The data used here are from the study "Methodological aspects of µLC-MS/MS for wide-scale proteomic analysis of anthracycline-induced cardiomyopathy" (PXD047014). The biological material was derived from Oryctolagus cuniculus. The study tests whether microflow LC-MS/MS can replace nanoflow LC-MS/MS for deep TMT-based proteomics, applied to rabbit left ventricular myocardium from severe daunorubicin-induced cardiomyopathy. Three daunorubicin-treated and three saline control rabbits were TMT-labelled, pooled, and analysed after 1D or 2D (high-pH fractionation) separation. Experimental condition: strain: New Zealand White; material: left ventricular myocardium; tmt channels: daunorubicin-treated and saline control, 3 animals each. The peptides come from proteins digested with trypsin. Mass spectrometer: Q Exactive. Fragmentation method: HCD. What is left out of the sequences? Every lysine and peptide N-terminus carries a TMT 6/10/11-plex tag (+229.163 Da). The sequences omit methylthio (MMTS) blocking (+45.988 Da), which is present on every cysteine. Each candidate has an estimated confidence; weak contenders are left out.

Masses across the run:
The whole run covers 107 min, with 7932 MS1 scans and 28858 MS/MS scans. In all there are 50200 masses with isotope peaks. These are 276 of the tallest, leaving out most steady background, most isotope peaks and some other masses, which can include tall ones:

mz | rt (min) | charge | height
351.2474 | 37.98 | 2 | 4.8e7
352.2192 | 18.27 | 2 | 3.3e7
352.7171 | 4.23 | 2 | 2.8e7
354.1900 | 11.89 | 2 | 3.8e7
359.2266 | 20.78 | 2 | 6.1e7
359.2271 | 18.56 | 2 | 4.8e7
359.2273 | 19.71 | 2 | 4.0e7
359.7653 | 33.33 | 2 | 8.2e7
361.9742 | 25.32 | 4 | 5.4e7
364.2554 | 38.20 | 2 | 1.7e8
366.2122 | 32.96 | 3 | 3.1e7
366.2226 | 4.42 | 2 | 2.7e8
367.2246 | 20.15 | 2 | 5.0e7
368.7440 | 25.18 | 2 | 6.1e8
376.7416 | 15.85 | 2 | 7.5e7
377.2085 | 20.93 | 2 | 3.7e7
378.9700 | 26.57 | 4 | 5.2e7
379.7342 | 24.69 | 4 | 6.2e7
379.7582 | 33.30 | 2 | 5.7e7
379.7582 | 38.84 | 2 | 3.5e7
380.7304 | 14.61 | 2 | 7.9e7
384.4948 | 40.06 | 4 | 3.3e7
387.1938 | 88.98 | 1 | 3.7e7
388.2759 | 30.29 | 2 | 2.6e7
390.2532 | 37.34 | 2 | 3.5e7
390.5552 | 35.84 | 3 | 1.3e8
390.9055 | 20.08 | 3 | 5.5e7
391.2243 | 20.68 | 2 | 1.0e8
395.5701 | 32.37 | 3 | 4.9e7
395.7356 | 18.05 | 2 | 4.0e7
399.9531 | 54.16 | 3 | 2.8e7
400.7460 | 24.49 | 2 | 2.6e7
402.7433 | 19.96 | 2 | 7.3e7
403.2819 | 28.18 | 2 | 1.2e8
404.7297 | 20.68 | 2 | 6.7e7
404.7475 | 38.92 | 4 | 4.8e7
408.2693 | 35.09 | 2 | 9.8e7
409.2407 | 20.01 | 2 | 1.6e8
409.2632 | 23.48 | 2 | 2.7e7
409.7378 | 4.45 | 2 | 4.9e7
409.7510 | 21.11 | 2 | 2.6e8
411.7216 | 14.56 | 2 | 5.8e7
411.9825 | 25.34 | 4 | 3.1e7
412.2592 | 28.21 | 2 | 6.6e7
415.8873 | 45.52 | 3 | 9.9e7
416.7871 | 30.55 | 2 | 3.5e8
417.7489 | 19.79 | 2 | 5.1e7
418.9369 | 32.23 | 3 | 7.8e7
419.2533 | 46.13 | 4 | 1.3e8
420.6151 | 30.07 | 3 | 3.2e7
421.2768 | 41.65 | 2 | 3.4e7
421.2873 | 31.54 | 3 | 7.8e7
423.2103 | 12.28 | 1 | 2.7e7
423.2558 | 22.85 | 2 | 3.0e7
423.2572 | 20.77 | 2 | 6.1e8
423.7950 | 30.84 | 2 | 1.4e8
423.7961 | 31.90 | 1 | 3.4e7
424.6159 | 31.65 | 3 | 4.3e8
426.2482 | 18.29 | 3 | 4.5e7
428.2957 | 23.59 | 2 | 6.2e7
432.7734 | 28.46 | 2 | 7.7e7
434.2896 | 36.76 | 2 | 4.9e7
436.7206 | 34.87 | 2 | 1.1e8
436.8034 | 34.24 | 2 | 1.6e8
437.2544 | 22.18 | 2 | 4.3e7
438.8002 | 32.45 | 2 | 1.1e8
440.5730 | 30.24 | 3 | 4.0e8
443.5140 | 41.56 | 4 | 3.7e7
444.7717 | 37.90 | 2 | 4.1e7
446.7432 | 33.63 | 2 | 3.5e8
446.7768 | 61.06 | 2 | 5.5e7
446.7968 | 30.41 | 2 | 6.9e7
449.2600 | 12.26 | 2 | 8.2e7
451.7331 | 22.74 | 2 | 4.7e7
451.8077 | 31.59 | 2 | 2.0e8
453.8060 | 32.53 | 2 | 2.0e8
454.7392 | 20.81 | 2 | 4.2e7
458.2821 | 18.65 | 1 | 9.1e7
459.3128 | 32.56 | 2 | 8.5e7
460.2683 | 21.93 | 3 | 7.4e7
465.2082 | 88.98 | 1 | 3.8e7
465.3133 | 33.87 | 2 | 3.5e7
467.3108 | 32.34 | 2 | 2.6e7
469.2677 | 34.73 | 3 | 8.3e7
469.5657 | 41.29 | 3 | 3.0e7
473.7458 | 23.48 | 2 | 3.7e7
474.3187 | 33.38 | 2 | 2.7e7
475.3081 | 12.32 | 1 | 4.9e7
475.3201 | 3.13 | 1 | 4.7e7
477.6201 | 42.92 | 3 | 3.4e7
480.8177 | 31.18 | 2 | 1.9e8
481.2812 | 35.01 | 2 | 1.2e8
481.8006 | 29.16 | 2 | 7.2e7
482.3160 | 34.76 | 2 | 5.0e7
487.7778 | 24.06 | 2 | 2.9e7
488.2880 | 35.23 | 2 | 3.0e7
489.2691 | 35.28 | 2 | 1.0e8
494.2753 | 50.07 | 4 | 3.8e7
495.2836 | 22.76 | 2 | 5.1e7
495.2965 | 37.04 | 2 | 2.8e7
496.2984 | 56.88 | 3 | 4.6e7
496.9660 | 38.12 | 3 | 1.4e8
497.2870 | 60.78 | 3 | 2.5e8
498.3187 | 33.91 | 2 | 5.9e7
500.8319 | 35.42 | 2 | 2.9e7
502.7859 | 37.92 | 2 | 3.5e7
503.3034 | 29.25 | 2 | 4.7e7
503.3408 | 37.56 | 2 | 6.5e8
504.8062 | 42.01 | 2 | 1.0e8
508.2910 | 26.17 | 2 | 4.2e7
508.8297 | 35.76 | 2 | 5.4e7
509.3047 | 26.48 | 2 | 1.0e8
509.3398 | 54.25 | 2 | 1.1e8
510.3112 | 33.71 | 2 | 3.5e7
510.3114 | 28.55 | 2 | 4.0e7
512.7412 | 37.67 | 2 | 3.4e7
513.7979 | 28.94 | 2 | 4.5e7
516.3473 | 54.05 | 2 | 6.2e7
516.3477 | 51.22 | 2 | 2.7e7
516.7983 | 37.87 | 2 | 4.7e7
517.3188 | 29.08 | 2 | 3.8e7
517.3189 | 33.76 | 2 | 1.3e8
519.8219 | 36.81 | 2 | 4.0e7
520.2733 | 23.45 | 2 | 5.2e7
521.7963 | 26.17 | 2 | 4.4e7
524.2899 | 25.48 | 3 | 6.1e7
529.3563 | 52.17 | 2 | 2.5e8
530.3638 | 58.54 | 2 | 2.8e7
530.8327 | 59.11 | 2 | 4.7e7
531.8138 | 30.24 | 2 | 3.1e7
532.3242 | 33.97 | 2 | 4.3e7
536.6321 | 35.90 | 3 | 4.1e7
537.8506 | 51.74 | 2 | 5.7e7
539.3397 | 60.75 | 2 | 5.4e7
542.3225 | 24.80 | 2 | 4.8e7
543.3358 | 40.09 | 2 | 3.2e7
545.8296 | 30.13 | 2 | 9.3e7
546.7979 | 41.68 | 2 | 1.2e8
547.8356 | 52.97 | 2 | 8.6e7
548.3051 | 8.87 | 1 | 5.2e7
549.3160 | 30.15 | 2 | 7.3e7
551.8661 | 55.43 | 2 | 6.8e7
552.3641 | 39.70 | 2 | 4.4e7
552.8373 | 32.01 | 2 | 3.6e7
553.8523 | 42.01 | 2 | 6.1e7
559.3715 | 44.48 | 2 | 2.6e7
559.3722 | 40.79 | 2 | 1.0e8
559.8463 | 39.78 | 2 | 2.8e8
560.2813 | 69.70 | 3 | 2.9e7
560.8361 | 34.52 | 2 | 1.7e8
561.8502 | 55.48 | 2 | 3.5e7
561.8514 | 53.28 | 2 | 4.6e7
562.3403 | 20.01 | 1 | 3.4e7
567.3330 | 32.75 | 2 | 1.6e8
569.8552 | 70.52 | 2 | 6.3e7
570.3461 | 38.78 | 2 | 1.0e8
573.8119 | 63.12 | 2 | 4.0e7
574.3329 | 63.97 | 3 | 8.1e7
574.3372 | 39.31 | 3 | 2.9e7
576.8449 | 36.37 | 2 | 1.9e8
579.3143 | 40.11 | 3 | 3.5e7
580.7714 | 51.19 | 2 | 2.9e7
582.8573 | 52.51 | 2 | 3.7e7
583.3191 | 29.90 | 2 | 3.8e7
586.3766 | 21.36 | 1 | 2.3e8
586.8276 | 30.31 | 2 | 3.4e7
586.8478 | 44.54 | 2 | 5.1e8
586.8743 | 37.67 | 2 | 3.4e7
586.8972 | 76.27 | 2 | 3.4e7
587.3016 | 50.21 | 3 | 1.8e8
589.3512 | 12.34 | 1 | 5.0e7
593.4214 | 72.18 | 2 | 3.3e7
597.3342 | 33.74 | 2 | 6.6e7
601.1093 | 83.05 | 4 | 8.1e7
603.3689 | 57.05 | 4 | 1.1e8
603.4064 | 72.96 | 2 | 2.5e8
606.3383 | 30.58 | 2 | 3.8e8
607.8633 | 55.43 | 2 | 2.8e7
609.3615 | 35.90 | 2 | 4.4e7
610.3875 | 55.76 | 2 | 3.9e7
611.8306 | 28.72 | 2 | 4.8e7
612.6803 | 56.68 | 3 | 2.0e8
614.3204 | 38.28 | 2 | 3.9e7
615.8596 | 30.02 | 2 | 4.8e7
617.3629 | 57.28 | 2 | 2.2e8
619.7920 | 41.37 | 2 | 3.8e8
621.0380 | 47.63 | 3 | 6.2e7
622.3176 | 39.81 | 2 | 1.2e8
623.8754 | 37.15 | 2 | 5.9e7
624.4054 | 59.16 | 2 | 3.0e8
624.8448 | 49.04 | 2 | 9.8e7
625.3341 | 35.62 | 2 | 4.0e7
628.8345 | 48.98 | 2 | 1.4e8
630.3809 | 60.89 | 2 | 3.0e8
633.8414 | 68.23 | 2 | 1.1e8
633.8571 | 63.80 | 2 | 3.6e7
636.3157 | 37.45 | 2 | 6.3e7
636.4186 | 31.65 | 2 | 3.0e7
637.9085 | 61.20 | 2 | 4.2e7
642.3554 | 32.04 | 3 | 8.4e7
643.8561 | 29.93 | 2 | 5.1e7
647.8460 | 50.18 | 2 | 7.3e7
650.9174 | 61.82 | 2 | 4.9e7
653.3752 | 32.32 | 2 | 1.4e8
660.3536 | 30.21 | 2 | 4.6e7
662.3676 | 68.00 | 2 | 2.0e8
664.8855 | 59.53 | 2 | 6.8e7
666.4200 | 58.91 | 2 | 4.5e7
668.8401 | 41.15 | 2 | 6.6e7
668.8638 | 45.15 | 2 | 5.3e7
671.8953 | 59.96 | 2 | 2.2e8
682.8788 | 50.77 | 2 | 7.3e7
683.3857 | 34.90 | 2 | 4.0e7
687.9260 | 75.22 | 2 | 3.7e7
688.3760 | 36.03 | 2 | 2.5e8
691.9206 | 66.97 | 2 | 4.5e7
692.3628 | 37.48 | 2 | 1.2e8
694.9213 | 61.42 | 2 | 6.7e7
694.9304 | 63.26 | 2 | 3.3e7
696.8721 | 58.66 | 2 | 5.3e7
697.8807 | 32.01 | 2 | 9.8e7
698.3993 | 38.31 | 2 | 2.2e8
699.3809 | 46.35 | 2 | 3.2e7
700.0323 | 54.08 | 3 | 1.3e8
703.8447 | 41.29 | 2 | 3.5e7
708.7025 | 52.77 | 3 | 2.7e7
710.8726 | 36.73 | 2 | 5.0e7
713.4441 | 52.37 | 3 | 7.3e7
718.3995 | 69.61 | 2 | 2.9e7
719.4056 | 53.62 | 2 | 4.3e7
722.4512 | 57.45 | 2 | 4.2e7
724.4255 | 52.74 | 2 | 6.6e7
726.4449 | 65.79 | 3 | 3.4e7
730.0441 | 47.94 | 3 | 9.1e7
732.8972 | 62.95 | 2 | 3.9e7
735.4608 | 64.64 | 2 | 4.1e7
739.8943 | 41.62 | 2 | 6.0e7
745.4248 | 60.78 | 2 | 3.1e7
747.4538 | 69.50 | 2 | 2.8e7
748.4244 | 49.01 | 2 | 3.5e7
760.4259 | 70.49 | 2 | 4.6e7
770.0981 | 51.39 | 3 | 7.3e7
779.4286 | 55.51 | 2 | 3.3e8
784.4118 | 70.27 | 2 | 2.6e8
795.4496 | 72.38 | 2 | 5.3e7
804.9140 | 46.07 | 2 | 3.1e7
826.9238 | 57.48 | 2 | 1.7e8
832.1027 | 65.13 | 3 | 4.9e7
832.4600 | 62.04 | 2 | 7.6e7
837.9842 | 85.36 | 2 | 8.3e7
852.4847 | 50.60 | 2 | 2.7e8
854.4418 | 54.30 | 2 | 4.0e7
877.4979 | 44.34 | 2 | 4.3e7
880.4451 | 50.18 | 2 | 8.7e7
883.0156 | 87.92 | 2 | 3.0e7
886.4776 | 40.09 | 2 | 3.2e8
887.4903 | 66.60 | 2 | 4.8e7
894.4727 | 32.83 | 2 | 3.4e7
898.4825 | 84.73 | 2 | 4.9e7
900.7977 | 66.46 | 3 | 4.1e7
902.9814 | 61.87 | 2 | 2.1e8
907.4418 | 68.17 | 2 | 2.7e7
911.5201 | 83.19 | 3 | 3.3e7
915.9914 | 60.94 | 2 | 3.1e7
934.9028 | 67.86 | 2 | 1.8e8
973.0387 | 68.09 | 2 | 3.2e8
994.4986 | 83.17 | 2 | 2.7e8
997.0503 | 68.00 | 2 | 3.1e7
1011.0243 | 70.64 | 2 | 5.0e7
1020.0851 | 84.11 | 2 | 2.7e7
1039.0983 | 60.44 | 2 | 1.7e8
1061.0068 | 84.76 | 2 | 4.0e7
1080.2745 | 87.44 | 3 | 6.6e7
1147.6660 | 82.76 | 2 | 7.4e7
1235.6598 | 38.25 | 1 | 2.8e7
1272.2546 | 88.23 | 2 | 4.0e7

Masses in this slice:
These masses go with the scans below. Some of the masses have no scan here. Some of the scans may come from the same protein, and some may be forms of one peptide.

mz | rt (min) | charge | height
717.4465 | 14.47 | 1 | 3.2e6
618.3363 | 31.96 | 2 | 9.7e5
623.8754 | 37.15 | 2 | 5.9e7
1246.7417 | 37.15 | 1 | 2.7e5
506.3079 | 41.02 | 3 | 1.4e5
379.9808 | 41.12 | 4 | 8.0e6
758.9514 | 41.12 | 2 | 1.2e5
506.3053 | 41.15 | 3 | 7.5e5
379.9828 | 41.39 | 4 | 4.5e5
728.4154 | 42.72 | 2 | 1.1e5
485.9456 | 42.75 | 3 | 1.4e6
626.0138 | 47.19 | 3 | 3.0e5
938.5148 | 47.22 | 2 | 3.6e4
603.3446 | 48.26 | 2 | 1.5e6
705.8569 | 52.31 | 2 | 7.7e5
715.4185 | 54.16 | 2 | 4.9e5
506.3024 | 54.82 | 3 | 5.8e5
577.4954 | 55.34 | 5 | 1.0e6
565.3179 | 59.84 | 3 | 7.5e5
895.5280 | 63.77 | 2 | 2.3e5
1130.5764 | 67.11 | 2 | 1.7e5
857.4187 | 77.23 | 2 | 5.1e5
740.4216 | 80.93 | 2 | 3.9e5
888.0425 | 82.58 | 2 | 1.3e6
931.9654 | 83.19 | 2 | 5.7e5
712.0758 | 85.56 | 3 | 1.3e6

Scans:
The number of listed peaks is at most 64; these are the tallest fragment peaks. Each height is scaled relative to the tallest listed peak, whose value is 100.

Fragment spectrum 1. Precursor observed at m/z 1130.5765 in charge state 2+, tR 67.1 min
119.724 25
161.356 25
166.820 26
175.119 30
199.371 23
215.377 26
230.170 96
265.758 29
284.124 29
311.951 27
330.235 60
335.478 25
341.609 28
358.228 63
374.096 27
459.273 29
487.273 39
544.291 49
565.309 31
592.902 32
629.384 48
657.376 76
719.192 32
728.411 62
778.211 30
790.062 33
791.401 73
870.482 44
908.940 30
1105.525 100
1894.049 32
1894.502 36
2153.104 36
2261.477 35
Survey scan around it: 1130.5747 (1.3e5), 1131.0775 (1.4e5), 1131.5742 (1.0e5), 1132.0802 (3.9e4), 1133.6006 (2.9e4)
Interpreted peaks: 175.12 -> y1 +R, 565.31 -> y5, 791.40 -> y7 +PE, 1105.53 -> y10 +GQE, 358.23 -> b1 +Q, 487.27 -> b2 +E, 544.29 -> b3 +G, 657.38 -> b4 +L, 728.41 -> b5 +A, 870.48 -> b7 +AA, 330.24 -> a1, 459.27 -> a2, 629.38 -> a4, 284.12 -> int PEG, 230.17 -> whole tag
Candidate: QEGLAAALGDGQEPEGVFSR (prob. 99%)
From: Large ribosomal subunit protein bL20m (MRPL20, A0A5F9CB74)

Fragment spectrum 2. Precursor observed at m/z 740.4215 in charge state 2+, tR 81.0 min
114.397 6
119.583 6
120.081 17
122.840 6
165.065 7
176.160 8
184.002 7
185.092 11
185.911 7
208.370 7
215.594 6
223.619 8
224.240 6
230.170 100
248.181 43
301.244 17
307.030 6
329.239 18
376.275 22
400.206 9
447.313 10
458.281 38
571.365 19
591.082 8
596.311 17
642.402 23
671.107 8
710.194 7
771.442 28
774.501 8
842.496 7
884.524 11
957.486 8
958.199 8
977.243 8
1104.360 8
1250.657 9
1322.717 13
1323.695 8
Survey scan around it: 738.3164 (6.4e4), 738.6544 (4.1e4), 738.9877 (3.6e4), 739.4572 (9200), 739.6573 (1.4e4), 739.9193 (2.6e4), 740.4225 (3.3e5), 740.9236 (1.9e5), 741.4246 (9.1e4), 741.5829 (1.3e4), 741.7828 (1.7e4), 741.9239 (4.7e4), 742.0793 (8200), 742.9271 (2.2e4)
Interpreted peaks: 376.28 -> y1 +K, 447.31 -> y2 +A, 596.31 -> y3 +C, 329.24 -> b1 +V, 458.28 -> b2 +E, 571.37 -> b3 +L, 642.40 -> b4 +A, 771.44 -> b5 +E, 884.52 -> b6 +I, 301.24 -> a1, 230.17 -> whole tag
Candidate: VELAEICAK (prob. 99%)
From: N-acetylgalactosamine kinase (GALK2, A0A5F9D8E1)

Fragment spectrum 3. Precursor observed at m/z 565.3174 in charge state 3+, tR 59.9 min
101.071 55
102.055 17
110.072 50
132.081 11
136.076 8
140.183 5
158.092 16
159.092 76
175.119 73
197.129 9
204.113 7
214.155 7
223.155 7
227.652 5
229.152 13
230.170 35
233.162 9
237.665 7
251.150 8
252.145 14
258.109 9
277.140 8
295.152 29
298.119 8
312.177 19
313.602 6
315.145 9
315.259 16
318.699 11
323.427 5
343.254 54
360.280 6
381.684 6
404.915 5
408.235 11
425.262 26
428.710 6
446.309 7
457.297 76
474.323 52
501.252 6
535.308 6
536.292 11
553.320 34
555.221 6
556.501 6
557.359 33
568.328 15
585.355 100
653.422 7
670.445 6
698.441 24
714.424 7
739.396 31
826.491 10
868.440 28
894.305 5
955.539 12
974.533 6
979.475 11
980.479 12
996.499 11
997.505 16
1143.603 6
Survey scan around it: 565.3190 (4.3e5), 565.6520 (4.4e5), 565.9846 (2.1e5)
Interpreted peaks: 175.12 -> y1 +R, 312.18 -> y2 +H, 425.26 -> y3 +L, 553.32 -> y4 +Q, 739.40 -> y5 +W, 868.44 -> y6 +E, 996.50 -> y7 +Q, 343.25 -> b1 +L, 457.30 -> b2 +N, 585.36 -> b3 +Q, 698.44 -> b4 +L, 826.49 -> b5 +Q, 955.54 -> b6 +E, 158.09 -> y1-NH3, 295.15 -> y2-NH3, 408.24 -> y3-NH3, 535.31 -> y4-H2O, 536.29 -> y4-NH3, 979.48 -> y7-NH3, 568.33 -> b3-NH3, 315.26 -> a1, 557.36 -> a3, 670.45 -> a4, 223.16 -> int LH-CO, 251.15 -> int LH, 258.11 -> int QE, 315.15 -> int WQ, 101.07 -> imm. Q, 102.06 -> imm. E, 110.07 -> imm. H, 159.09 -> imm. W, 230.17 -> whole tag, 980.48 -> y7-NH3 isotope
Candidate: LNQLQEWQLHR (prob. 99%)
From: Leucine-rich repeat-containing protein 39 (LRRC39, G1U478)

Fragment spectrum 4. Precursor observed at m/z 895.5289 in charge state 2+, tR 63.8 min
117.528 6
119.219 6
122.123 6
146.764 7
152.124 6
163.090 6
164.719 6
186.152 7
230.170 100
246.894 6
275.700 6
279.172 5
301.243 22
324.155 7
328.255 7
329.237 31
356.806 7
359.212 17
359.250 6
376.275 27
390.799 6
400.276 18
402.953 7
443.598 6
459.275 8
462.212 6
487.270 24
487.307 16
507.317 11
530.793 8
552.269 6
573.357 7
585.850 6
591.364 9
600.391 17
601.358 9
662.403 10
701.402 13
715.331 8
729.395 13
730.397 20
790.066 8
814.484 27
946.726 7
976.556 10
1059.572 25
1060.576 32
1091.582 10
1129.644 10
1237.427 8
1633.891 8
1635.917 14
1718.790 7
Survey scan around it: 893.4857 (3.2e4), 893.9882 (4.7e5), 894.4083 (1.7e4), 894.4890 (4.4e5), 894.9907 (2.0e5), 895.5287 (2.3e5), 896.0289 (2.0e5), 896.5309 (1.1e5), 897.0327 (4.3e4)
Interpreted peaks: 376.28 -> y1 +K, 591.36 -> y3 +SQ, 662.40 -> y4 +A, 976.56 -> y7 +SVQ, 1091.58 -> y8 +D, 329.24 -> b1 +V, 400.28 -> b2 +A, 487.31 -> b3 +S, 600.39 -> b4 +I, 814.48 -> b6 +VD, 359.25 -> y1-NH3, 573.36 -> y3-H2O, 301.24 -> a1, 230.17 -> whole tag
Candidate: VASIVDSVQASQK (prob. 99%)
From: Muscle-restricted coiled-coil protein (CAVIN4, G1TQ62)

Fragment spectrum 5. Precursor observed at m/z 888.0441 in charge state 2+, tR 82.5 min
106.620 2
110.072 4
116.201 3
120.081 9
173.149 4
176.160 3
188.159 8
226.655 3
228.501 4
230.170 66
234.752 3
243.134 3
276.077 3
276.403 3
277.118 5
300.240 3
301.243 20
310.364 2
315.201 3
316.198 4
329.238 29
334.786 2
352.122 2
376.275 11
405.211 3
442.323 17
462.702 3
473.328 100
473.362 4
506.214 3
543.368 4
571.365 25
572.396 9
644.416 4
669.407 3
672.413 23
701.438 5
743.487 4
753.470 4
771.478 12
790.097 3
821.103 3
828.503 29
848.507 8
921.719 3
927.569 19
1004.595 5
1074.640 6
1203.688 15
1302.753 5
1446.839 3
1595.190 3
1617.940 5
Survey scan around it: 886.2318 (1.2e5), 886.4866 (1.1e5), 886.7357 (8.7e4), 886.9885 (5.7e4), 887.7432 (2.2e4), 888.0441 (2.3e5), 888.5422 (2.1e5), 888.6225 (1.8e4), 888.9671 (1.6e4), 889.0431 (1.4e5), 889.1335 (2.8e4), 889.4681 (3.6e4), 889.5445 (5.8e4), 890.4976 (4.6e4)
Interpreted peaks: 376.28 -> y1 +K, 473.33 -> y2 +P, 572.40 -> y3 +V, 701.44 -> y4 +E, 848.51 -> y5 +F, 1004.60 -> y7 +GV, 1446.84 -> y11, 329.24 -> b1 +V, 442.32 -> b2 +L, 571.37 -> b3 +E, 672.41 -> b4 +T, 771.48 -> b5 +V, 828.50 -> b6 +G, 927.57 -> b7 +V, 1074.64 -> b8 +F, 1203.69 -> b9 +E, 1302.75 -> b10 +V, 753.47 -> b5-H2O, 301.24 -> a1, 543.37 -> a3, 644.42 -> a4, 743.49 -> a5, 243.13 -> int LE, 277.12 -> int FE, 120.08 -> imm. F, 230.17 -> whole tag
Candidate: VLETVGVFEVPK (prob. 99%)
From: Polymerase delta-interacting protein 2 (POLDIP2, U3KMR0)

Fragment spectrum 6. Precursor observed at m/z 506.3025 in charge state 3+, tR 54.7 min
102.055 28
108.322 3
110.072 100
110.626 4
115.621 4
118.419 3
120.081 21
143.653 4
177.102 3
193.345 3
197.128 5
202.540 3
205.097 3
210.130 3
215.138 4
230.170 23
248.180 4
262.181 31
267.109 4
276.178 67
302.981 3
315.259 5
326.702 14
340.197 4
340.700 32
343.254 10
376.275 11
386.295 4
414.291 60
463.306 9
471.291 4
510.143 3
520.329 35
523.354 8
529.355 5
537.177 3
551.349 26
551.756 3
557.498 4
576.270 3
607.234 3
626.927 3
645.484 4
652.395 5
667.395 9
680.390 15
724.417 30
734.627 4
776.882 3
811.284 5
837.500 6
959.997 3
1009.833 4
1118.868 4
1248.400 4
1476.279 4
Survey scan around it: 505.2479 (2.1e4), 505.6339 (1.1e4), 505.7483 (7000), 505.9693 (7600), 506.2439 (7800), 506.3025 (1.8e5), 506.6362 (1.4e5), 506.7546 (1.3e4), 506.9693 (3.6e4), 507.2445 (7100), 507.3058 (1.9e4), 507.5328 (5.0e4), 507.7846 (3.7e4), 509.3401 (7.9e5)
Interpreted peaks: 376.28 -> y1 +K, 463.31 -> y2 +S, 520.33 -> y3 +G, 667.40 -> y4 +F, 724.42 -> y5 +G, 837.50 -> y6 +I, 343.25 -> b1 +L, 414.29 -> b2 +A, 551.35 -> b3 +H, 276.18 -> b3^2, 680.39 -> b4 +E, 340.70 -> b4^2, 315.26 -> a1, 386.30 -> a2, 523.35 -> a3, 652.40 -> a4, 177.10 -> int GF-CO, 205.10 -> int GF, 267.11 -> int HE, 102.06 -> imm. E, 110.07 -> imm. H, 120.08 -> imm. F, 230.17 -> whole tag
Candidate: LAHEIGFGSK (prob. 99%)
From: Parkinson disease protein 7 homolog (PARK7, G1TBS1)

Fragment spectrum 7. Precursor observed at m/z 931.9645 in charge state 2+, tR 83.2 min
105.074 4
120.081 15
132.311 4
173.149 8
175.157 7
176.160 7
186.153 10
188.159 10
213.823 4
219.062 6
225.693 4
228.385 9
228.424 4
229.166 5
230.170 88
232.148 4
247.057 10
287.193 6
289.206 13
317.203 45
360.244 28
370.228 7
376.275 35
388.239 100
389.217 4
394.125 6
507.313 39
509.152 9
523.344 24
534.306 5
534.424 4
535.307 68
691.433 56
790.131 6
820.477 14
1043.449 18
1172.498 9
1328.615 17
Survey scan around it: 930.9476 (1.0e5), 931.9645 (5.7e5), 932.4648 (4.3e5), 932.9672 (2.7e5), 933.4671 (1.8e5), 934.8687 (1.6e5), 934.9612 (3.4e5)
Interpreted peaks: 376.28 -> y1 +K, 523.34 -> y2 +F, 691.43 -> y4 +PA, 820.48 -> y5 +E, 1328.62 -> y9, 317.20 -> b1 +S, 388.24 -> b2 +A, 535.31 -> b3 +F, 1043.45 -> b7, 1172.50 -> b8 +E, 370.23 -> b2-H2O, 289.21 -> a1, 360.24 -> a2, 507.31 -> a3, 219.06 -> int PC-CO, 247.06 -> int PC, 394.13 -> int FPC, 509.15 -> int PCFD, 120.08 -> imm. F, 230.17 -> whole tag
Candidate: SAFPCFDEPAFK (prob. 99%)
From: Leucyl-cystinyl aminopeptidase (LNPEP, G1SFU4)

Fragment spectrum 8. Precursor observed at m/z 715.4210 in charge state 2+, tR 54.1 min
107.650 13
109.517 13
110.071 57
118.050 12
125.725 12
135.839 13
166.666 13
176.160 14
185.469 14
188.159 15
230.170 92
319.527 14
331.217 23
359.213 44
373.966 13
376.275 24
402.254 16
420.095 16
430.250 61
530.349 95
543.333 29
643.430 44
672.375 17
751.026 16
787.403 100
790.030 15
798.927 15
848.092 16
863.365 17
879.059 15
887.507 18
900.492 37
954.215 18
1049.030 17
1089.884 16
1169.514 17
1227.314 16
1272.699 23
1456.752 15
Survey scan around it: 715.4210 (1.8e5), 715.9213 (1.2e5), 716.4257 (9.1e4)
Interpreted peaks: 376.28 -> y1 +K, 530.35 -> y3 +PG, 643.43 -> y4 +L, 887.51 -> y6 +ED, 359.21 -> b1 +E, 430.25 -> b2 +A, 543.33 -> b3 +I, 672.38 -> b4 +E, 787.40 -> b5 +D, 900.49 -> b6 +L, 331.22 -> a1, 402.25 -> a2, 230.17 -> whole tag
Candidate: EAIEDLPGK (prob. 99%)
From: Multidrug resistance-associated protein 4 (ABCC4, G1T7S5)

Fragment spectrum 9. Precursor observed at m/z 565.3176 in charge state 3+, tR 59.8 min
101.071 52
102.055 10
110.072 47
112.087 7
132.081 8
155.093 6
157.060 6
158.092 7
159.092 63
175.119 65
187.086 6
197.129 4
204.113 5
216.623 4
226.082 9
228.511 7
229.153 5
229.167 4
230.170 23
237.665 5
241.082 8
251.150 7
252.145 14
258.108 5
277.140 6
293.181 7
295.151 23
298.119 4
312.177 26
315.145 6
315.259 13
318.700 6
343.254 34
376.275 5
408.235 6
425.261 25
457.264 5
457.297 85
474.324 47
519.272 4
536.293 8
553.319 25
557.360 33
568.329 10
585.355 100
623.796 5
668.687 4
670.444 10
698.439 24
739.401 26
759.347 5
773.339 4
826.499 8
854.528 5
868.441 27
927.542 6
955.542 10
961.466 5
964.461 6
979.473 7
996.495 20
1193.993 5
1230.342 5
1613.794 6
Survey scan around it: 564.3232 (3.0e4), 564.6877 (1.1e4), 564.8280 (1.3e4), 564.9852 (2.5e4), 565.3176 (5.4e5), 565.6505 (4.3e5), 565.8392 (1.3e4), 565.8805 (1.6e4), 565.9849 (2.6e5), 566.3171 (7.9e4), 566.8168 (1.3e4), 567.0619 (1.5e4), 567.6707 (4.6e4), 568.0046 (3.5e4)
Same precursor as scan 3 and at about the same time. Shared peaks include that scan's b6, y1, y2, y3, y4, y5, y6 and y7.
Interpreted peaks: 175.12 -> y1 +R, 312.18 -> y2 +H, 425.26 -> y3 +L, 553.32 -> y4 +Q, 739.40 -> y5 +W, 868.44 -> y6 +E, 996.50 -> y7 +Q, 343.25 -> b1 +L, 457.30 -> b2 +N, 585.36 -> b3 +Q, 698.44 -> b4 +L, 826.50 -> b5 +Q, 955.54 -> b6 +E, 158.09 -> y1-NH3, 295.15 -> y2-NH3, 408.24 -> y3-NH3, 536.29 -> y4-NH3, 979.47 -> y7-NH3, 568.33 -> b3-NH3, 315.26 -> a1, 557.36 -> a3, 670.44 -> a4, 927.54 -> a6, 251.15 -> int LH, 258.11 -> int QE, 315.15 -> int WQ, 101.07 -> imm. Q, 102.06 -> imm. E, 110.07 -> imm. H, 112.09 -> imm. R-NH3, 159.09 -> imm. W, 230.17 -> whole tag
Candidate: LNQLQEWQLHR (prob. 99%)
From: Leucine-rich repeat-containing protein 39 (LRRC39, G1U478)

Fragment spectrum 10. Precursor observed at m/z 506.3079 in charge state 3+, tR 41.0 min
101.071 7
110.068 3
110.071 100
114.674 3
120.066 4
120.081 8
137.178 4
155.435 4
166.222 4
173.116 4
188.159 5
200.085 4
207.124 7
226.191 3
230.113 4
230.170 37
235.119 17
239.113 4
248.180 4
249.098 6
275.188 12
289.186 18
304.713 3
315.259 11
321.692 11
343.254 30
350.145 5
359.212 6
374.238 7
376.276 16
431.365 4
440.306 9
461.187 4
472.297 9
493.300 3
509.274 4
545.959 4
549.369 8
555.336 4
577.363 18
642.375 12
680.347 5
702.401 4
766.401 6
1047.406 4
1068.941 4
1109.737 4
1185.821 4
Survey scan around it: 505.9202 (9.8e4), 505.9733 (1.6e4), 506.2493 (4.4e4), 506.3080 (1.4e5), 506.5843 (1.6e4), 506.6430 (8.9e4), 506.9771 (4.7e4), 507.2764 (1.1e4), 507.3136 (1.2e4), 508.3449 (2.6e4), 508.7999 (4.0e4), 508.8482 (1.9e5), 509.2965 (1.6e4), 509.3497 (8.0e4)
Interpreted peaks: 376.28 -> y1 +K, 642.38 -> y3 +HE, 321.69 -> y3^2, 343.25 -> b1 +L, 440.31 -> b2 +P, 577.36 -> b3 +H, 289.19 -> b3^2, 374.24 -> b5^2 +LG, 315.26 -> a1, 549.37 -> a3, 207.12 -> int PH-CO, 235.12 -> int PH, 101.07 -> imm. Q, 110.07 -> imm. H, 230.17 -> whole tag
Candidate: LPHLGQHEK (prob. 90%)
From: Creatine kinase B-type (CKB, P00567)

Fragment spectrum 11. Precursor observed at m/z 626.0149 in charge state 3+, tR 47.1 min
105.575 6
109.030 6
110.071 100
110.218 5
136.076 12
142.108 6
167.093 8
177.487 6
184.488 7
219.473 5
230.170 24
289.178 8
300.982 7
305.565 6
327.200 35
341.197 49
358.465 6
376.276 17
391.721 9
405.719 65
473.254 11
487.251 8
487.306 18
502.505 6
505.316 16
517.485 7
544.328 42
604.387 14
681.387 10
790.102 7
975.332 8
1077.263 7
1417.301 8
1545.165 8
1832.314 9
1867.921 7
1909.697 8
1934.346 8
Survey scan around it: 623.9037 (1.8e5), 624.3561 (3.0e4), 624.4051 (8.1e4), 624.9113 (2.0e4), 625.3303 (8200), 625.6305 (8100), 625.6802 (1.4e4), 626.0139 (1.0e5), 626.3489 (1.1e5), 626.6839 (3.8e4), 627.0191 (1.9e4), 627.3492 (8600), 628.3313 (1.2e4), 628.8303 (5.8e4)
Interpreted peaks: 376.28 -> y1 +K, 505.32 -> y2 +E, 604.39 -> y3 +V, 487.31 -> b3 +SAV, 544.33 -> b4 +G, 681.39 -> b5 +H, 341.20 -> b5^2, 405.72 -> b6^2 +E, 487.25 -> b7^2 +Y, 110.07 -> imm. H, 136.08 -> imm. Y, 230.17 -> whole tag
Candidate: SAVGHEYVAEVEK (prob. 99%)
From: Hematopoietic lineage cell-specific protein (HCLS1, G1T3B6)

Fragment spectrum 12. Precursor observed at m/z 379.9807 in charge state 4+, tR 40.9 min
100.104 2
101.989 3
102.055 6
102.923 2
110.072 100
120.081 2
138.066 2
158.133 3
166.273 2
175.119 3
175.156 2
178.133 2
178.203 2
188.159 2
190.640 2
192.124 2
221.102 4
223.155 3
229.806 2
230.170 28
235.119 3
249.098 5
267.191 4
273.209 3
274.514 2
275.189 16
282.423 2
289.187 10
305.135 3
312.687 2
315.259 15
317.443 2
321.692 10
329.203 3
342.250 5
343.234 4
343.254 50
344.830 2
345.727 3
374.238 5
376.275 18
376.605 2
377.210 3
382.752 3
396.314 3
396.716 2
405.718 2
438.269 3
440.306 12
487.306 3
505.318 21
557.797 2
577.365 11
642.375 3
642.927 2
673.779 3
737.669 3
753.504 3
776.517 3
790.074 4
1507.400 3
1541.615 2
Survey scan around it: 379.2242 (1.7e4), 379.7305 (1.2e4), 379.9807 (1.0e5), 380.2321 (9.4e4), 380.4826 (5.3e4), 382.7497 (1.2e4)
The same neutral mass as scan 10, in a different charge state and at about the same time. The peaks in common include scan 10's b1, b2, b3, b3^2, b5^2, y1, y3 and y3^2.
Interpreted peaks: 376.28 -> y1 +K, 505.32 -> y2 +E, 642.38 -> y3 +H, 321.69 -> y3^2, 343.25 -> b1 +L, 440.31 -> b2 +P, 577.37 -> b3 +H, 289.19 -> b3^2, 345.73 -> b4^2 +L, 374.24 -> b5^2 +G, 438.27 -> b6^2 +Q, 487.31 -> y2-H2O, 312.69 -> y3-H2O^2, 377.21 -> y4-NH3^2, 405.72 -> y5-NH3^2, 315.26 -> a1, 235.12 -> int PH, 102.06 -> imm. E, 110.07 -> imm. H, 230.17 -> whole tag
Candidate: LPHLGQHEK (prob. 99%)
From: Creatine kinase B-type (CKB, P00567)

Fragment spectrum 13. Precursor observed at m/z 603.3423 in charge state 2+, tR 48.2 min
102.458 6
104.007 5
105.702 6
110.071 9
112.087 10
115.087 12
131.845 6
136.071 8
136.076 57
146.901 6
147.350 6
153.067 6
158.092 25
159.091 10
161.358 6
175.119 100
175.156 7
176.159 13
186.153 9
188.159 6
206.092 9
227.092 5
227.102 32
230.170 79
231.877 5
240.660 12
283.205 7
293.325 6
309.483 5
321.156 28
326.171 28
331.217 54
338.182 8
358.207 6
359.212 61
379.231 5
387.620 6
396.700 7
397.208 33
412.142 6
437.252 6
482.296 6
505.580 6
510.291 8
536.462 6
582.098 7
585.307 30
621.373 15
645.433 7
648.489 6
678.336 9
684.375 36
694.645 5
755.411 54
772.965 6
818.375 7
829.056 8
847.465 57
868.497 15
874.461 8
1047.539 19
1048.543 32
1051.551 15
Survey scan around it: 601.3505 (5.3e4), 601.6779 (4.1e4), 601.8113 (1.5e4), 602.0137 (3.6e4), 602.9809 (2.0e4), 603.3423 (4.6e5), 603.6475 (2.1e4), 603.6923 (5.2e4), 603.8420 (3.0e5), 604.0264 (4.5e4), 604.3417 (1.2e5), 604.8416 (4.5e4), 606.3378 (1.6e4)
Interpreted peaks: 175.12 -> y1 +R, 338.18 -> y2 +Y, 621.37 -> y5 +VAL, 847.47 -> y7 +PE, 359.21 -> b1 +E, 585.31 -> b3 +PE, 684.38 -> b4 +V, 755.41 -> b5 +A, 868.50 -> b6 +L, 158.09 -> y1-NH3, 321.16 -> y2-NH3, 331.22 -> a1, 227.10 -> int PE, 326.17 -> int PEV, 397.21 -> int PEVA, 510.29 -> int PEVAL, 112.09 -> imm. R-NH3, 136.08 -> imm. Y, 230.17 -> whole tag
Candidate: EPEVALYR (prob. 99%)
From: Junctophilin-2 (JPH2, Q9GKY7)

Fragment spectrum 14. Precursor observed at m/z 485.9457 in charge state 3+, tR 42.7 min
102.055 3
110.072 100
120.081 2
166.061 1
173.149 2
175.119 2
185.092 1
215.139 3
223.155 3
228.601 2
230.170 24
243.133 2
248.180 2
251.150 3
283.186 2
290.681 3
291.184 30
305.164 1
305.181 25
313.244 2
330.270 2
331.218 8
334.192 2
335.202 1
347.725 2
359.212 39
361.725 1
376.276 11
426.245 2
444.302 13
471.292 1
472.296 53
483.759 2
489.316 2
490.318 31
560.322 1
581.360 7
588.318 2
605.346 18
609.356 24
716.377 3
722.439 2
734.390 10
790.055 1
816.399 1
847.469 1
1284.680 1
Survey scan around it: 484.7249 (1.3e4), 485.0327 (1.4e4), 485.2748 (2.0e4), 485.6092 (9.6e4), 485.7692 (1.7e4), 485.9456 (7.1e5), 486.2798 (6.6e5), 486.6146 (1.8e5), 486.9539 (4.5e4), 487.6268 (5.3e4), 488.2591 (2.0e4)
Interpreted peaks: 376.28 -> y1 +K, 490.32 -> y2 +N, 605.35 -> y3 +N(deam), 734.39 -> y4 +E, 847.47 -> y5 +L, 359.21 -> b1 +E, 472.30 -> b2 +I, 609.36 -> b3 +H, 305.18 -> b3^2, 722.44 -> b4 +L, 361.73 -> b4^2, 426.25 -> b5^2 +E, 483.76 -> b6^2 +N(deam), 588.32 -> y3-NH3, 716.38 -> y4-H2O, 331.22 -> a1, 444.30 -> a2, 581.36 -> a3, 215.14 -> int LE-CO, 223.16 -> int IH-CO, 243.13 -> int LE, 251.15 -> int IH, 102.06 -> imm. E, 110.07 -> imm. H, 230.17 -> whole tag
Candidate: EIHLEN(deam)NK (prob. 99%)
From: Asporin (ASPN, G1U4P8)

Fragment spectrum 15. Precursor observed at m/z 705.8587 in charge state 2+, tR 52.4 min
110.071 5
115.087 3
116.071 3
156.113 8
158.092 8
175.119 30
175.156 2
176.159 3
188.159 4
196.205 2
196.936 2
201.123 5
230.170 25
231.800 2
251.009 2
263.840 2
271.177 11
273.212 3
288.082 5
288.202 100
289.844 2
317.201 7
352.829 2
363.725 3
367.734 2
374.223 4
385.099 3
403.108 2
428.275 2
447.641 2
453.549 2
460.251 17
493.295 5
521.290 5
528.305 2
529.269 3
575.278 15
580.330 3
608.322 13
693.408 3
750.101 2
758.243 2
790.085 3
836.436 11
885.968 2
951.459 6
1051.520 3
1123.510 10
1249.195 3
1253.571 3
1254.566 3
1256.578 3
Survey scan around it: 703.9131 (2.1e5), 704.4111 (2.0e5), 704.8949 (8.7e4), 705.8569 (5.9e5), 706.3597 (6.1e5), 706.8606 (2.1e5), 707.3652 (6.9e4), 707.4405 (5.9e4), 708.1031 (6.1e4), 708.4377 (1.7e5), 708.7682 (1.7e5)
Interpreted peaks: 175.12 -> y1 +R, 288.20 -> y2 +L, 460.25 -> y4 +GD, 575.28 -> y5 +N(deam), 317.20 -> b1 +S, 374.22 -> b2 +G, 521.29 -> b3 +F, 608.32 -> b4 +S, 836.44 -> b6 +LD, 951.46 -> b7 +N(deam), 1123.51 -> b9 +GD, 158.09 -> y1-NH3, 271.18 -> y2-NH3, 493.30 -> a3, 580.33 -> a4, 201.12 -> int SL, 288.08 -> int DN(deam)G, 403.11 -> int DN(deam)GD, 230.17 -> whole tag
Candidate: SGFSLDN(deam)GDLR (prob. 99%)
From: NSFL1 cofactor p47 (NSFL1C, G1T3Z2)

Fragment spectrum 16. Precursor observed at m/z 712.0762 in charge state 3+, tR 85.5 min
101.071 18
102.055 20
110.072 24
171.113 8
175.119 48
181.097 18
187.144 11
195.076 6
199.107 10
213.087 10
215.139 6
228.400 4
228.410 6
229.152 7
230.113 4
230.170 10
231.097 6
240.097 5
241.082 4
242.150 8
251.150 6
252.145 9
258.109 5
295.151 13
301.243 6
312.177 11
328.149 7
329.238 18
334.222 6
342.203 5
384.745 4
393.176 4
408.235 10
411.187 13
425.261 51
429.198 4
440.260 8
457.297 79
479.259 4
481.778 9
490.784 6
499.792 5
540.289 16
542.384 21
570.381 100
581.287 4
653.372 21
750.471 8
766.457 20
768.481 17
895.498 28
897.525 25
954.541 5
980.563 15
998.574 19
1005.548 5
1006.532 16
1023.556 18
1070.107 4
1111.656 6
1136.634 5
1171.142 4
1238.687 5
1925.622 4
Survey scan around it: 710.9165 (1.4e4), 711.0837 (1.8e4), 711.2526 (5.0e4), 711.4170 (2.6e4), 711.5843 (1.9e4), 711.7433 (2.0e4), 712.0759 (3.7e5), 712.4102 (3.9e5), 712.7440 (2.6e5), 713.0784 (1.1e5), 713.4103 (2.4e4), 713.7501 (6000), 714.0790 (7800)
Interpreted peaks: 175.12 -> y1 +R, 312.18 -> y2 +H, 425.26 -> y3 +L, 540.29 -> y4 +D, 653.37 -> y5 +L, 766.46 -> y6 +L, 895.50 -> y7 +E, 1023.56 -> y8 +Q, 1136.63 -> y9 +L, 329.24 -> b1 +V, 457.30 -> b2 +Q, 570.38 -> b3 +L, 768.48 -> b5 +PT, 897.53 -> b6 +E, 998.57 -> b7 +T, 1111.66 -> b8 +L, 295.15 -> y2-NH3, 408.24 -> y3-NH3, 1005.55 -> y8-H2O, 1006.53 -> y8-NH3, 750.47 -> b5-H2O, 301.24 -> a1, 542.38 -> a3, 171.11 -> int PT-CO, 181.10 -> int PT-H2O, 187.14 -> int TL-CO, 199.11 -> int PT, 213.09 -> int TE-H2O, 215.14 -> int TL, 230.11 -> int QE-CO, 231.10 -> int TE, 240.10 -> int QE-H2O, 242.15 -> int QL, 251.15 -> int LH, 258.11 -> int QE, 328.15 -> int PTE, 342.20 -> int LLD, 429.20 -> int PTET, 479.26 -> int LDLH, 101.07 -> imm. Q, 102.06 -> imm. E, 110.07 -> imm. H, 230.17 -> whole tag
Candidate: VQLPTETLQELLDLHR (prob. 99%)
From: Guanylate binding protein 1 (GBP1, G1TDB6)

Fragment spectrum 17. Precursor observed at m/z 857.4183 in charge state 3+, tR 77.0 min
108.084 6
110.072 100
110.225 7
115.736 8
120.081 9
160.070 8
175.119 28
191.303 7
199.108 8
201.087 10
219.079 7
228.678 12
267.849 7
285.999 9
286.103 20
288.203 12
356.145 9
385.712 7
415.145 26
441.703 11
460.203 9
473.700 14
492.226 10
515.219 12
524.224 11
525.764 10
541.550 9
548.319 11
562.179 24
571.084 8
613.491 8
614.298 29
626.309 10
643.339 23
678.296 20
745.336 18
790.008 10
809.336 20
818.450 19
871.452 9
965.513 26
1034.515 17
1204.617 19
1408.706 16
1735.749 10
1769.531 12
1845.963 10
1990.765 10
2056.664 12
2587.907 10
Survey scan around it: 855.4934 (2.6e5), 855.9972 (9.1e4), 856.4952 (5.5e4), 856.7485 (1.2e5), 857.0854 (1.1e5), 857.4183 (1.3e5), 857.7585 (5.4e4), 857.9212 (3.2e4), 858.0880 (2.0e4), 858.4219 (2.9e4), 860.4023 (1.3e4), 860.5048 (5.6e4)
Interpreted peaks: 175.12 -> y1 +R, 288.20 -> y2 +L, 643.34 -> y5 +PEE, 871.45 -> y7 +EV, 1034.52 -> y8 +Y, 1204.62 -> y10 +GI, 1408.71 -> y12 +GF, 678.30 -> b4, 809.34 -> b5 +M, 473.70 -> b6^2 +H, 524.22 -> b7^2 +T, 626.31 -> y5-NH3, 614.30 -> b4-CH4SO, 745.34 -> b5-CH4SO, 515.22 -> b7-H2O^2, 356.15 -> int PEE, 110.07 -> imm. H, 120.08 -> imm. F
Candidate: M(ox)GEDMHTIGFGIYEVPEELR with an M+2 precursor (prob. 99%)
From: Calpain-2 catalytic subunit (CAPN2, G1TKY3)

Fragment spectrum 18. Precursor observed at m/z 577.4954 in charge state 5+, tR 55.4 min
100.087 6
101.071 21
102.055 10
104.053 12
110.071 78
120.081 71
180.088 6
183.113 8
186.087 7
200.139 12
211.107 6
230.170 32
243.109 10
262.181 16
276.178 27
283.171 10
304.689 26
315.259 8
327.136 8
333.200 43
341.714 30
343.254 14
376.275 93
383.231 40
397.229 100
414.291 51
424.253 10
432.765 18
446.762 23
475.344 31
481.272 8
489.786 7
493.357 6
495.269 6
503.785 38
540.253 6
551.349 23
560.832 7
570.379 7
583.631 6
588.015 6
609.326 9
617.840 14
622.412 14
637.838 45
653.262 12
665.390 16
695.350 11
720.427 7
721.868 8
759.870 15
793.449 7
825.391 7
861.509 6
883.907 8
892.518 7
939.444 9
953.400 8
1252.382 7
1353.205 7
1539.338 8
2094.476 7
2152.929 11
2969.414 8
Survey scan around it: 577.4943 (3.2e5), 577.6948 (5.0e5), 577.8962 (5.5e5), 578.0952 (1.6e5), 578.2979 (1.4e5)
Interpreted peaks: 376.28 -> y1 +K, 475.34 -> y2 +V, 622.41 -> y3 +F, 637.84 -> y8^2, 695.35 -> y9^2 +D, 759.87 -> y10^2 +E, 825.39 -> y11^2 +M, 939.44 -> y13^2 +LD, 343.25 -> b1 +L, 414.29 -> b2 +A, 551.35 -> b3 +H, 276.18 -> b3^2, 304.69 -> b4^2 +G, 665.39 -> b5 +G, 333.20 -> b5^2, 793.45 -> b6 +Q, 397.23 -> b6^2, 892.52 -> b7 +V, 446.76 -> b7^2, 503.79 -> b8^2 +N, 617.84 -> b10^2 +LD, 495.27 -> b8-NH3^2, 609.33 -> b10-NH3^2, 315.26 -> a1, 186.09 -> int GQ, 243.11 -> int GGQ, 101.07 -> imm. Q, 102.06 -> imm. E, 104.05 -> imm. M, 110.07 -> imm. H, 120.08 -> imm. F, 230.17 -> whole tag
Candidate: LAHGGQVNLDMEDHRDEDFVK (prob. 99%)
From: NSFL1 cofactor p47 (NSFL1C, G1T3Z2)

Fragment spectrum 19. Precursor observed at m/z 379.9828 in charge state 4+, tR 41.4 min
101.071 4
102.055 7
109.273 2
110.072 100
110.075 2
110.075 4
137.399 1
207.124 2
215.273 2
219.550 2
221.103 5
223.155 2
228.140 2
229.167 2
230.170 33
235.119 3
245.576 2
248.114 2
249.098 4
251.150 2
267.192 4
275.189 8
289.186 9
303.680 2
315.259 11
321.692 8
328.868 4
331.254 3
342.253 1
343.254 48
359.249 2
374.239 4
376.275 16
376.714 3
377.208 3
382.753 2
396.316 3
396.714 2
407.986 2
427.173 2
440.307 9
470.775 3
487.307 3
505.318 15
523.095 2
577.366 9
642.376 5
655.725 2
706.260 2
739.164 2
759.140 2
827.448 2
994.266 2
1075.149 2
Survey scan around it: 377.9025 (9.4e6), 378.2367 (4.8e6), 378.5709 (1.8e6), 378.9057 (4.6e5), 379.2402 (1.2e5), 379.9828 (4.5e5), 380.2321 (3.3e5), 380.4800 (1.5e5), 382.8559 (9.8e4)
The same neutral mass as scan 10, at another charge and at about the same time. The peaks in common include that scan's b1, b2, b3, b3^2, b5^2, y1, y3 and y3^2.
Interpreted peaks: 376.28 -> y1 +K, 505.32 -> y2 +E, 642.38 -> y3 +H, 321.69 -> y3^2, 827.45 -> y5 +GQ, 470.78 -> y6^2 +L, 343.25 -> b1 +L, 440.31 -> b2 +P, 577.37 -> b3 +H, 289.19 -> b3^2, 374.24 -> b5^2 +LG, 359.25 -> y1-NH3, 487.31 -> y2-H2O, 376.71 -> y4-H2O^2, 377.21 -> y4-NH3^2, 315.26 -> a1, 207.12 -> int PH-CO, 223.16 -> int HL-CO, 235.12 -> int PH, 251.15 -> int HL, 101.07 -> imm. Q, 102.06 -> imm. E, 110.07 -> imm. H, 230.17 -> whole tag
Candidate: LPHLGQHEK (prob. 99%)
From: Creatine kinase B-type (CKB, P00567)

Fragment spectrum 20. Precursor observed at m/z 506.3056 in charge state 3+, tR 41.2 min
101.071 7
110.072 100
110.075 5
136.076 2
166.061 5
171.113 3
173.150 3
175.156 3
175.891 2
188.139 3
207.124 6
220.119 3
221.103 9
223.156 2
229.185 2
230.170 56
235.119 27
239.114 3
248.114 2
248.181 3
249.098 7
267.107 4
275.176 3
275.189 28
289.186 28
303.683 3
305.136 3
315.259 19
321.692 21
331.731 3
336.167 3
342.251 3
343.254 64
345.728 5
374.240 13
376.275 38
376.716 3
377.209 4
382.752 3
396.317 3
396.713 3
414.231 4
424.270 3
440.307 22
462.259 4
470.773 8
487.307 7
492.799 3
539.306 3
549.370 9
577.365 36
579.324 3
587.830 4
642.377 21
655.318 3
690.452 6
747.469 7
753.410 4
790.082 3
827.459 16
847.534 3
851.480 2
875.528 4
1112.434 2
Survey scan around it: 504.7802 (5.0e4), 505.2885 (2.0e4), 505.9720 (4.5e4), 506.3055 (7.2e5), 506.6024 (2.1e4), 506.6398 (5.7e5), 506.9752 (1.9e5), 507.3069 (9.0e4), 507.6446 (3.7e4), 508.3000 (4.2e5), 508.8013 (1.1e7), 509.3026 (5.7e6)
Same neutral mass as scan 12, in a different charge state and at about the same time. The peaks in common include scan 12's b2, b3, b3^2, b4^2, b5^2, y1, y3 and y3^2.
Interpreted peaks: 376.28 -> y1 +K, 642.38 -> y3 +HE, 321.69 -> y3^2, 827.46 -> y5 +GQ, 414.23 -> y5^2, 470.77 -> y6^2 +L, 539.31 -> y7^2 +H, 587.83 -> y8^2 +P, 343.25 -> b1 +L, 440.31 -> b2 +P, 577.37 -> b3 +H, 289.19 -> b3^2, 690.45 -> b4 +L, 345.73 -> b4^2, 747.47 -> b5 +G, 374.24 -> b5^2, 875.53 -> b6 +Q, 487.31 -> y2-H2O, 753.41 -> y4-NH3, 376.72 -> y4-H2O^2, 377.21 -> y4-NH3^2, 462.26 -> y6-NH3^2, 315.26 -> a1, 549.37 -> a3, 847.53 -> a6, 171.11 -> int LG, 207.12 -> int PH-CO, 235.12 -> int PH, 239.11 -> int HE-CO, 249.10 -> int HE-H2O, 267.11 -> int HE, 101.07 -> imm. Q, 110.07 -> imm. H, 230.17 -> whole tag
Candidate: LPHLGQHEK (prob. 99%)
From: Creatine kinase B-type (CKB, P00567)

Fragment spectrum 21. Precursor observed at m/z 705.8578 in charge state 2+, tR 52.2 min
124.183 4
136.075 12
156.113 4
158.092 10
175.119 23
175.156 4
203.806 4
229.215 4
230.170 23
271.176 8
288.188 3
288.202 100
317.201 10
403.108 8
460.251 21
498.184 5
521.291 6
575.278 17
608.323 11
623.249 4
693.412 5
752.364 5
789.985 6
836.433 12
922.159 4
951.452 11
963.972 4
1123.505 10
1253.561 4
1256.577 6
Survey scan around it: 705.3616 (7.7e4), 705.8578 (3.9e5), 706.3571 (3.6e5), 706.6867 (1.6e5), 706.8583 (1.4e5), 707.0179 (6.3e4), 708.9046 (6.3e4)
Same precursor as scan 15 and at about the same time. Recurring here: scan 15's b4, b6, b7, b9, y1, y2, y4 and y5.
Interpreted peaks: 175.12 -> y1 +R, 288.20 -> y2 +L, 460.25 -> y4 +GD, 575.28 -> y5 +N(deam), 317.20 -> b1 +S, 521.29 -> b3 +GF, 608.32 -> b4 +S, 836.43 -> b6 +LD, 951.45 -> b7 +N(deam), 1123.51 -> b9 +GD, 158.09 -> y1-NH3, 271.18 -> y2-NH3, 403.11 -> int DN(deam)GD, 230.17 -> whole tag
Candidate: SGFSLDN(deam)GDLR (prob. 99%)
From: NSFL1 cofactor p47 (NSFL1C, G1T3Z2)

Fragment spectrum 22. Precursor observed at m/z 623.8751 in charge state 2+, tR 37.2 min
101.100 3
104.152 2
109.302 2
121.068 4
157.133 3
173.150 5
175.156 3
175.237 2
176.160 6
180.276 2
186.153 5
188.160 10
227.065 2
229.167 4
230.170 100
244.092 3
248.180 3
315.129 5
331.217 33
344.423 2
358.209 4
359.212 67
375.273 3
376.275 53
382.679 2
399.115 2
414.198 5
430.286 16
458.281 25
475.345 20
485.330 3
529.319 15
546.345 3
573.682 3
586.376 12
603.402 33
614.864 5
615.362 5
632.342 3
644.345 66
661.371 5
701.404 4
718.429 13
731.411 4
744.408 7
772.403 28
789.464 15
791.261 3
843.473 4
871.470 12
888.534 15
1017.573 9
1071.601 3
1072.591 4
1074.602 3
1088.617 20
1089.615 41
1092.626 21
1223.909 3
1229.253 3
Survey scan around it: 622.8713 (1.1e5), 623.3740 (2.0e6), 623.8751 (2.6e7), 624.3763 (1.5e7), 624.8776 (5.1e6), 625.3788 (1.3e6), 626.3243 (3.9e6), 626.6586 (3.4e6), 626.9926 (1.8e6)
Interpreted peaks: 376.28 -> y1 +K, 475.35 -> y2 +V, 603.40 -> y3 +Q, 718.43 -> y4 +D, 789.46 -> y5 +A, 888.53 -> y6 +V, 359.21 -> b1 +E, 458.28 -> b2 +V, 529.32 -> b3 +A, 644.35 -> b4 +D, 772.40 -> b5 +Q, 871.47 -> b6 +V, 586.38 -> y3-NH3, 701.40 -> y4-NH3, 331.22 -> a1, 430.29 -> a2, 744.41 -> a5, 843.47 -> a6, 614.86 -> precursor-H2O^2, 615.36 -> precursor-NH3^2, 244.09 -> int DQ, 315.13 -> int ADQ, 414.20 -> int VADQ, 230.17 -> whole tag
Candidate: EVADQVK (prob. 99%)
From: Parkinson disease protein 7 homolog (PARK7, G1TBS1)

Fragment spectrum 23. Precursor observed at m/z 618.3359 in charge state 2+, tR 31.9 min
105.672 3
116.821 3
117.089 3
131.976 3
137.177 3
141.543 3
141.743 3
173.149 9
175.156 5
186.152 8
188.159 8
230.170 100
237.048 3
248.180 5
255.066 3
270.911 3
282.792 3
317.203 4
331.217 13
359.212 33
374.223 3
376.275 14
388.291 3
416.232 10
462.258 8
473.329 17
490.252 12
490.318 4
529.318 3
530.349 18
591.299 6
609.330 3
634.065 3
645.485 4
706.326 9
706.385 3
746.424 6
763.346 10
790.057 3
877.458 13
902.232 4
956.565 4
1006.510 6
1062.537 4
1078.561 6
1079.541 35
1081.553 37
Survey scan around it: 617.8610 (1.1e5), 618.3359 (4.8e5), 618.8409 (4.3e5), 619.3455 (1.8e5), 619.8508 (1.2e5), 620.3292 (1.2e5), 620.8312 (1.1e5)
Interpreted peaks: 376.28 -> y1 +K, 473.33 -> y2 +P, 530.35 -> y3 +G, 746.42 -> y5 +ES, 877.46 -> y6 +M, 359.21 -> b1 +E, 490.25 -> b2 +M, 706.33 -> b4 +ES, 763.35 -> b5 +G, 331.22 -> a1, 462.26 -> a2, 591.30 -> a3, 609.33 -> precursor-H2O^2, 230.17 -> whole tag
Candidate: EMESGPK (prob. 90%)
From: Hematopoietic lineage cell-specific protein (HCLS1, G1T3B6)

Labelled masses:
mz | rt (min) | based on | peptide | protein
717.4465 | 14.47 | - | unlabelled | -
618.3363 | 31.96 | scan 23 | EMESGPK | HCLS1
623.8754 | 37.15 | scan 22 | EVADQVK | PARK7
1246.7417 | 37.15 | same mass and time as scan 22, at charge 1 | EVADQVK | PARK7
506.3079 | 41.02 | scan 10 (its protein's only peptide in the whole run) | LPHLGQHEK | CKB (rests on one peptide)
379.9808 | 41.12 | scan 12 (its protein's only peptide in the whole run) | LPHLGQHEK | CKB (rests on one peptide)
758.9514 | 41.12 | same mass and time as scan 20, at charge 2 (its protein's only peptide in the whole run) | LPHLGQHEK | CKB (rests on one peptide)
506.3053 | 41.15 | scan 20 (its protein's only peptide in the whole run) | LPHLGQHEK | CKB (rests on one peptide)
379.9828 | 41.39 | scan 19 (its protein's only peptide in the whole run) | LPHLGQHEK | CKB (rests on one peptide)
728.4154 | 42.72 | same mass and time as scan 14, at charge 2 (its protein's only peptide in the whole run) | EIHLEN(deam)NK | ASPN (rests on one peptide)
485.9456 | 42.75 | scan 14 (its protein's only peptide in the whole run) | EIHLEN(deam)NK | ASPN (rests on one peptide)
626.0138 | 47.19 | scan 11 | SAVGHEYVAEVEK | HCLS1
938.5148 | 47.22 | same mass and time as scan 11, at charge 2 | SAVGHEYVAEVEK | HCLS1
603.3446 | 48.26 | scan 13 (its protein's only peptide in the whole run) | EPEVALYR | JPH2 (rests on one peptide)
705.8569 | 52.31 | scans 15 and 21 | SGFSLDN(deam)GDLR | NSFL1C
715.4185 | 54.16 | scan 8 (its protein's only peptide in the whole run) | EAIEDLPGK | ABCC4 (rests on one peptide)
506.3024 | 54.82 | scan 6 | LAHEIGFGSK | PARK7
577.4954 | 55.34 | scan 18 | LAHGGQVNLDMEDHRDEDFVK | NSFL1C
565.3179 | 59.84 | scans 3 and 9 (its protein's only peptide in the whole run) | LNQLQEWQLHR | LRRC39 (rests on one peptide)
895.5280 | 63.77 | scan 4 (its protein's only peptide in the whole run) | VASIVDSVQASQK | CAVIN4 (rests on one peptide)
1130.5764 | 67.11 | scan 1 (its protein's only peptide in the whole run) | QEGLAAALGDGQEPEGVFSR | MRPL20 (rests on one peptide)
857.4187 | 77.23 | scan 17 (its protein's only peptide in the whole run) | M(ox)GEDMHTIGFGIYEVPEELR with an M+2 precursor | CAPN2 (rests on one peptide)
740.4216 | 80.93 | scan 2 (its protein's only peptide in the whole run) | VELAEICAK | GALK2 (rests on one peptide)
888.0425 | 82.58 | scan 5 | VLETVGVFEVPK | POLDIP2
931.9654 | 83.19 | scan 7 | SAFPCFDEPAFK | LNPEP
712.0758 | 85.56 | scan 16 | VQLPTETLQELLDLHR | GBP1

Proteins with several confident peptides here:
- Scans 6 and 22: 2 peptides of Parkinson disease protein 7 homolog (PARK7, G1TBS1). These scans cover residues 113-122 and 176-182 of its 189 residues.
- Scans 11 and 23: 2 peptides of Hematopoietic lineage cell-specific protein (HCLS1, G1T3B6). These scans cover residues 72-78 and 97-109 of its 487 residues.
- Scans 15, 18 and 21: 2 peptides of NSFL1 cofactor p47 (NSFL1C, G1T3Z2). These scans cover residues 192-202 and 228-248 of its 373 residues.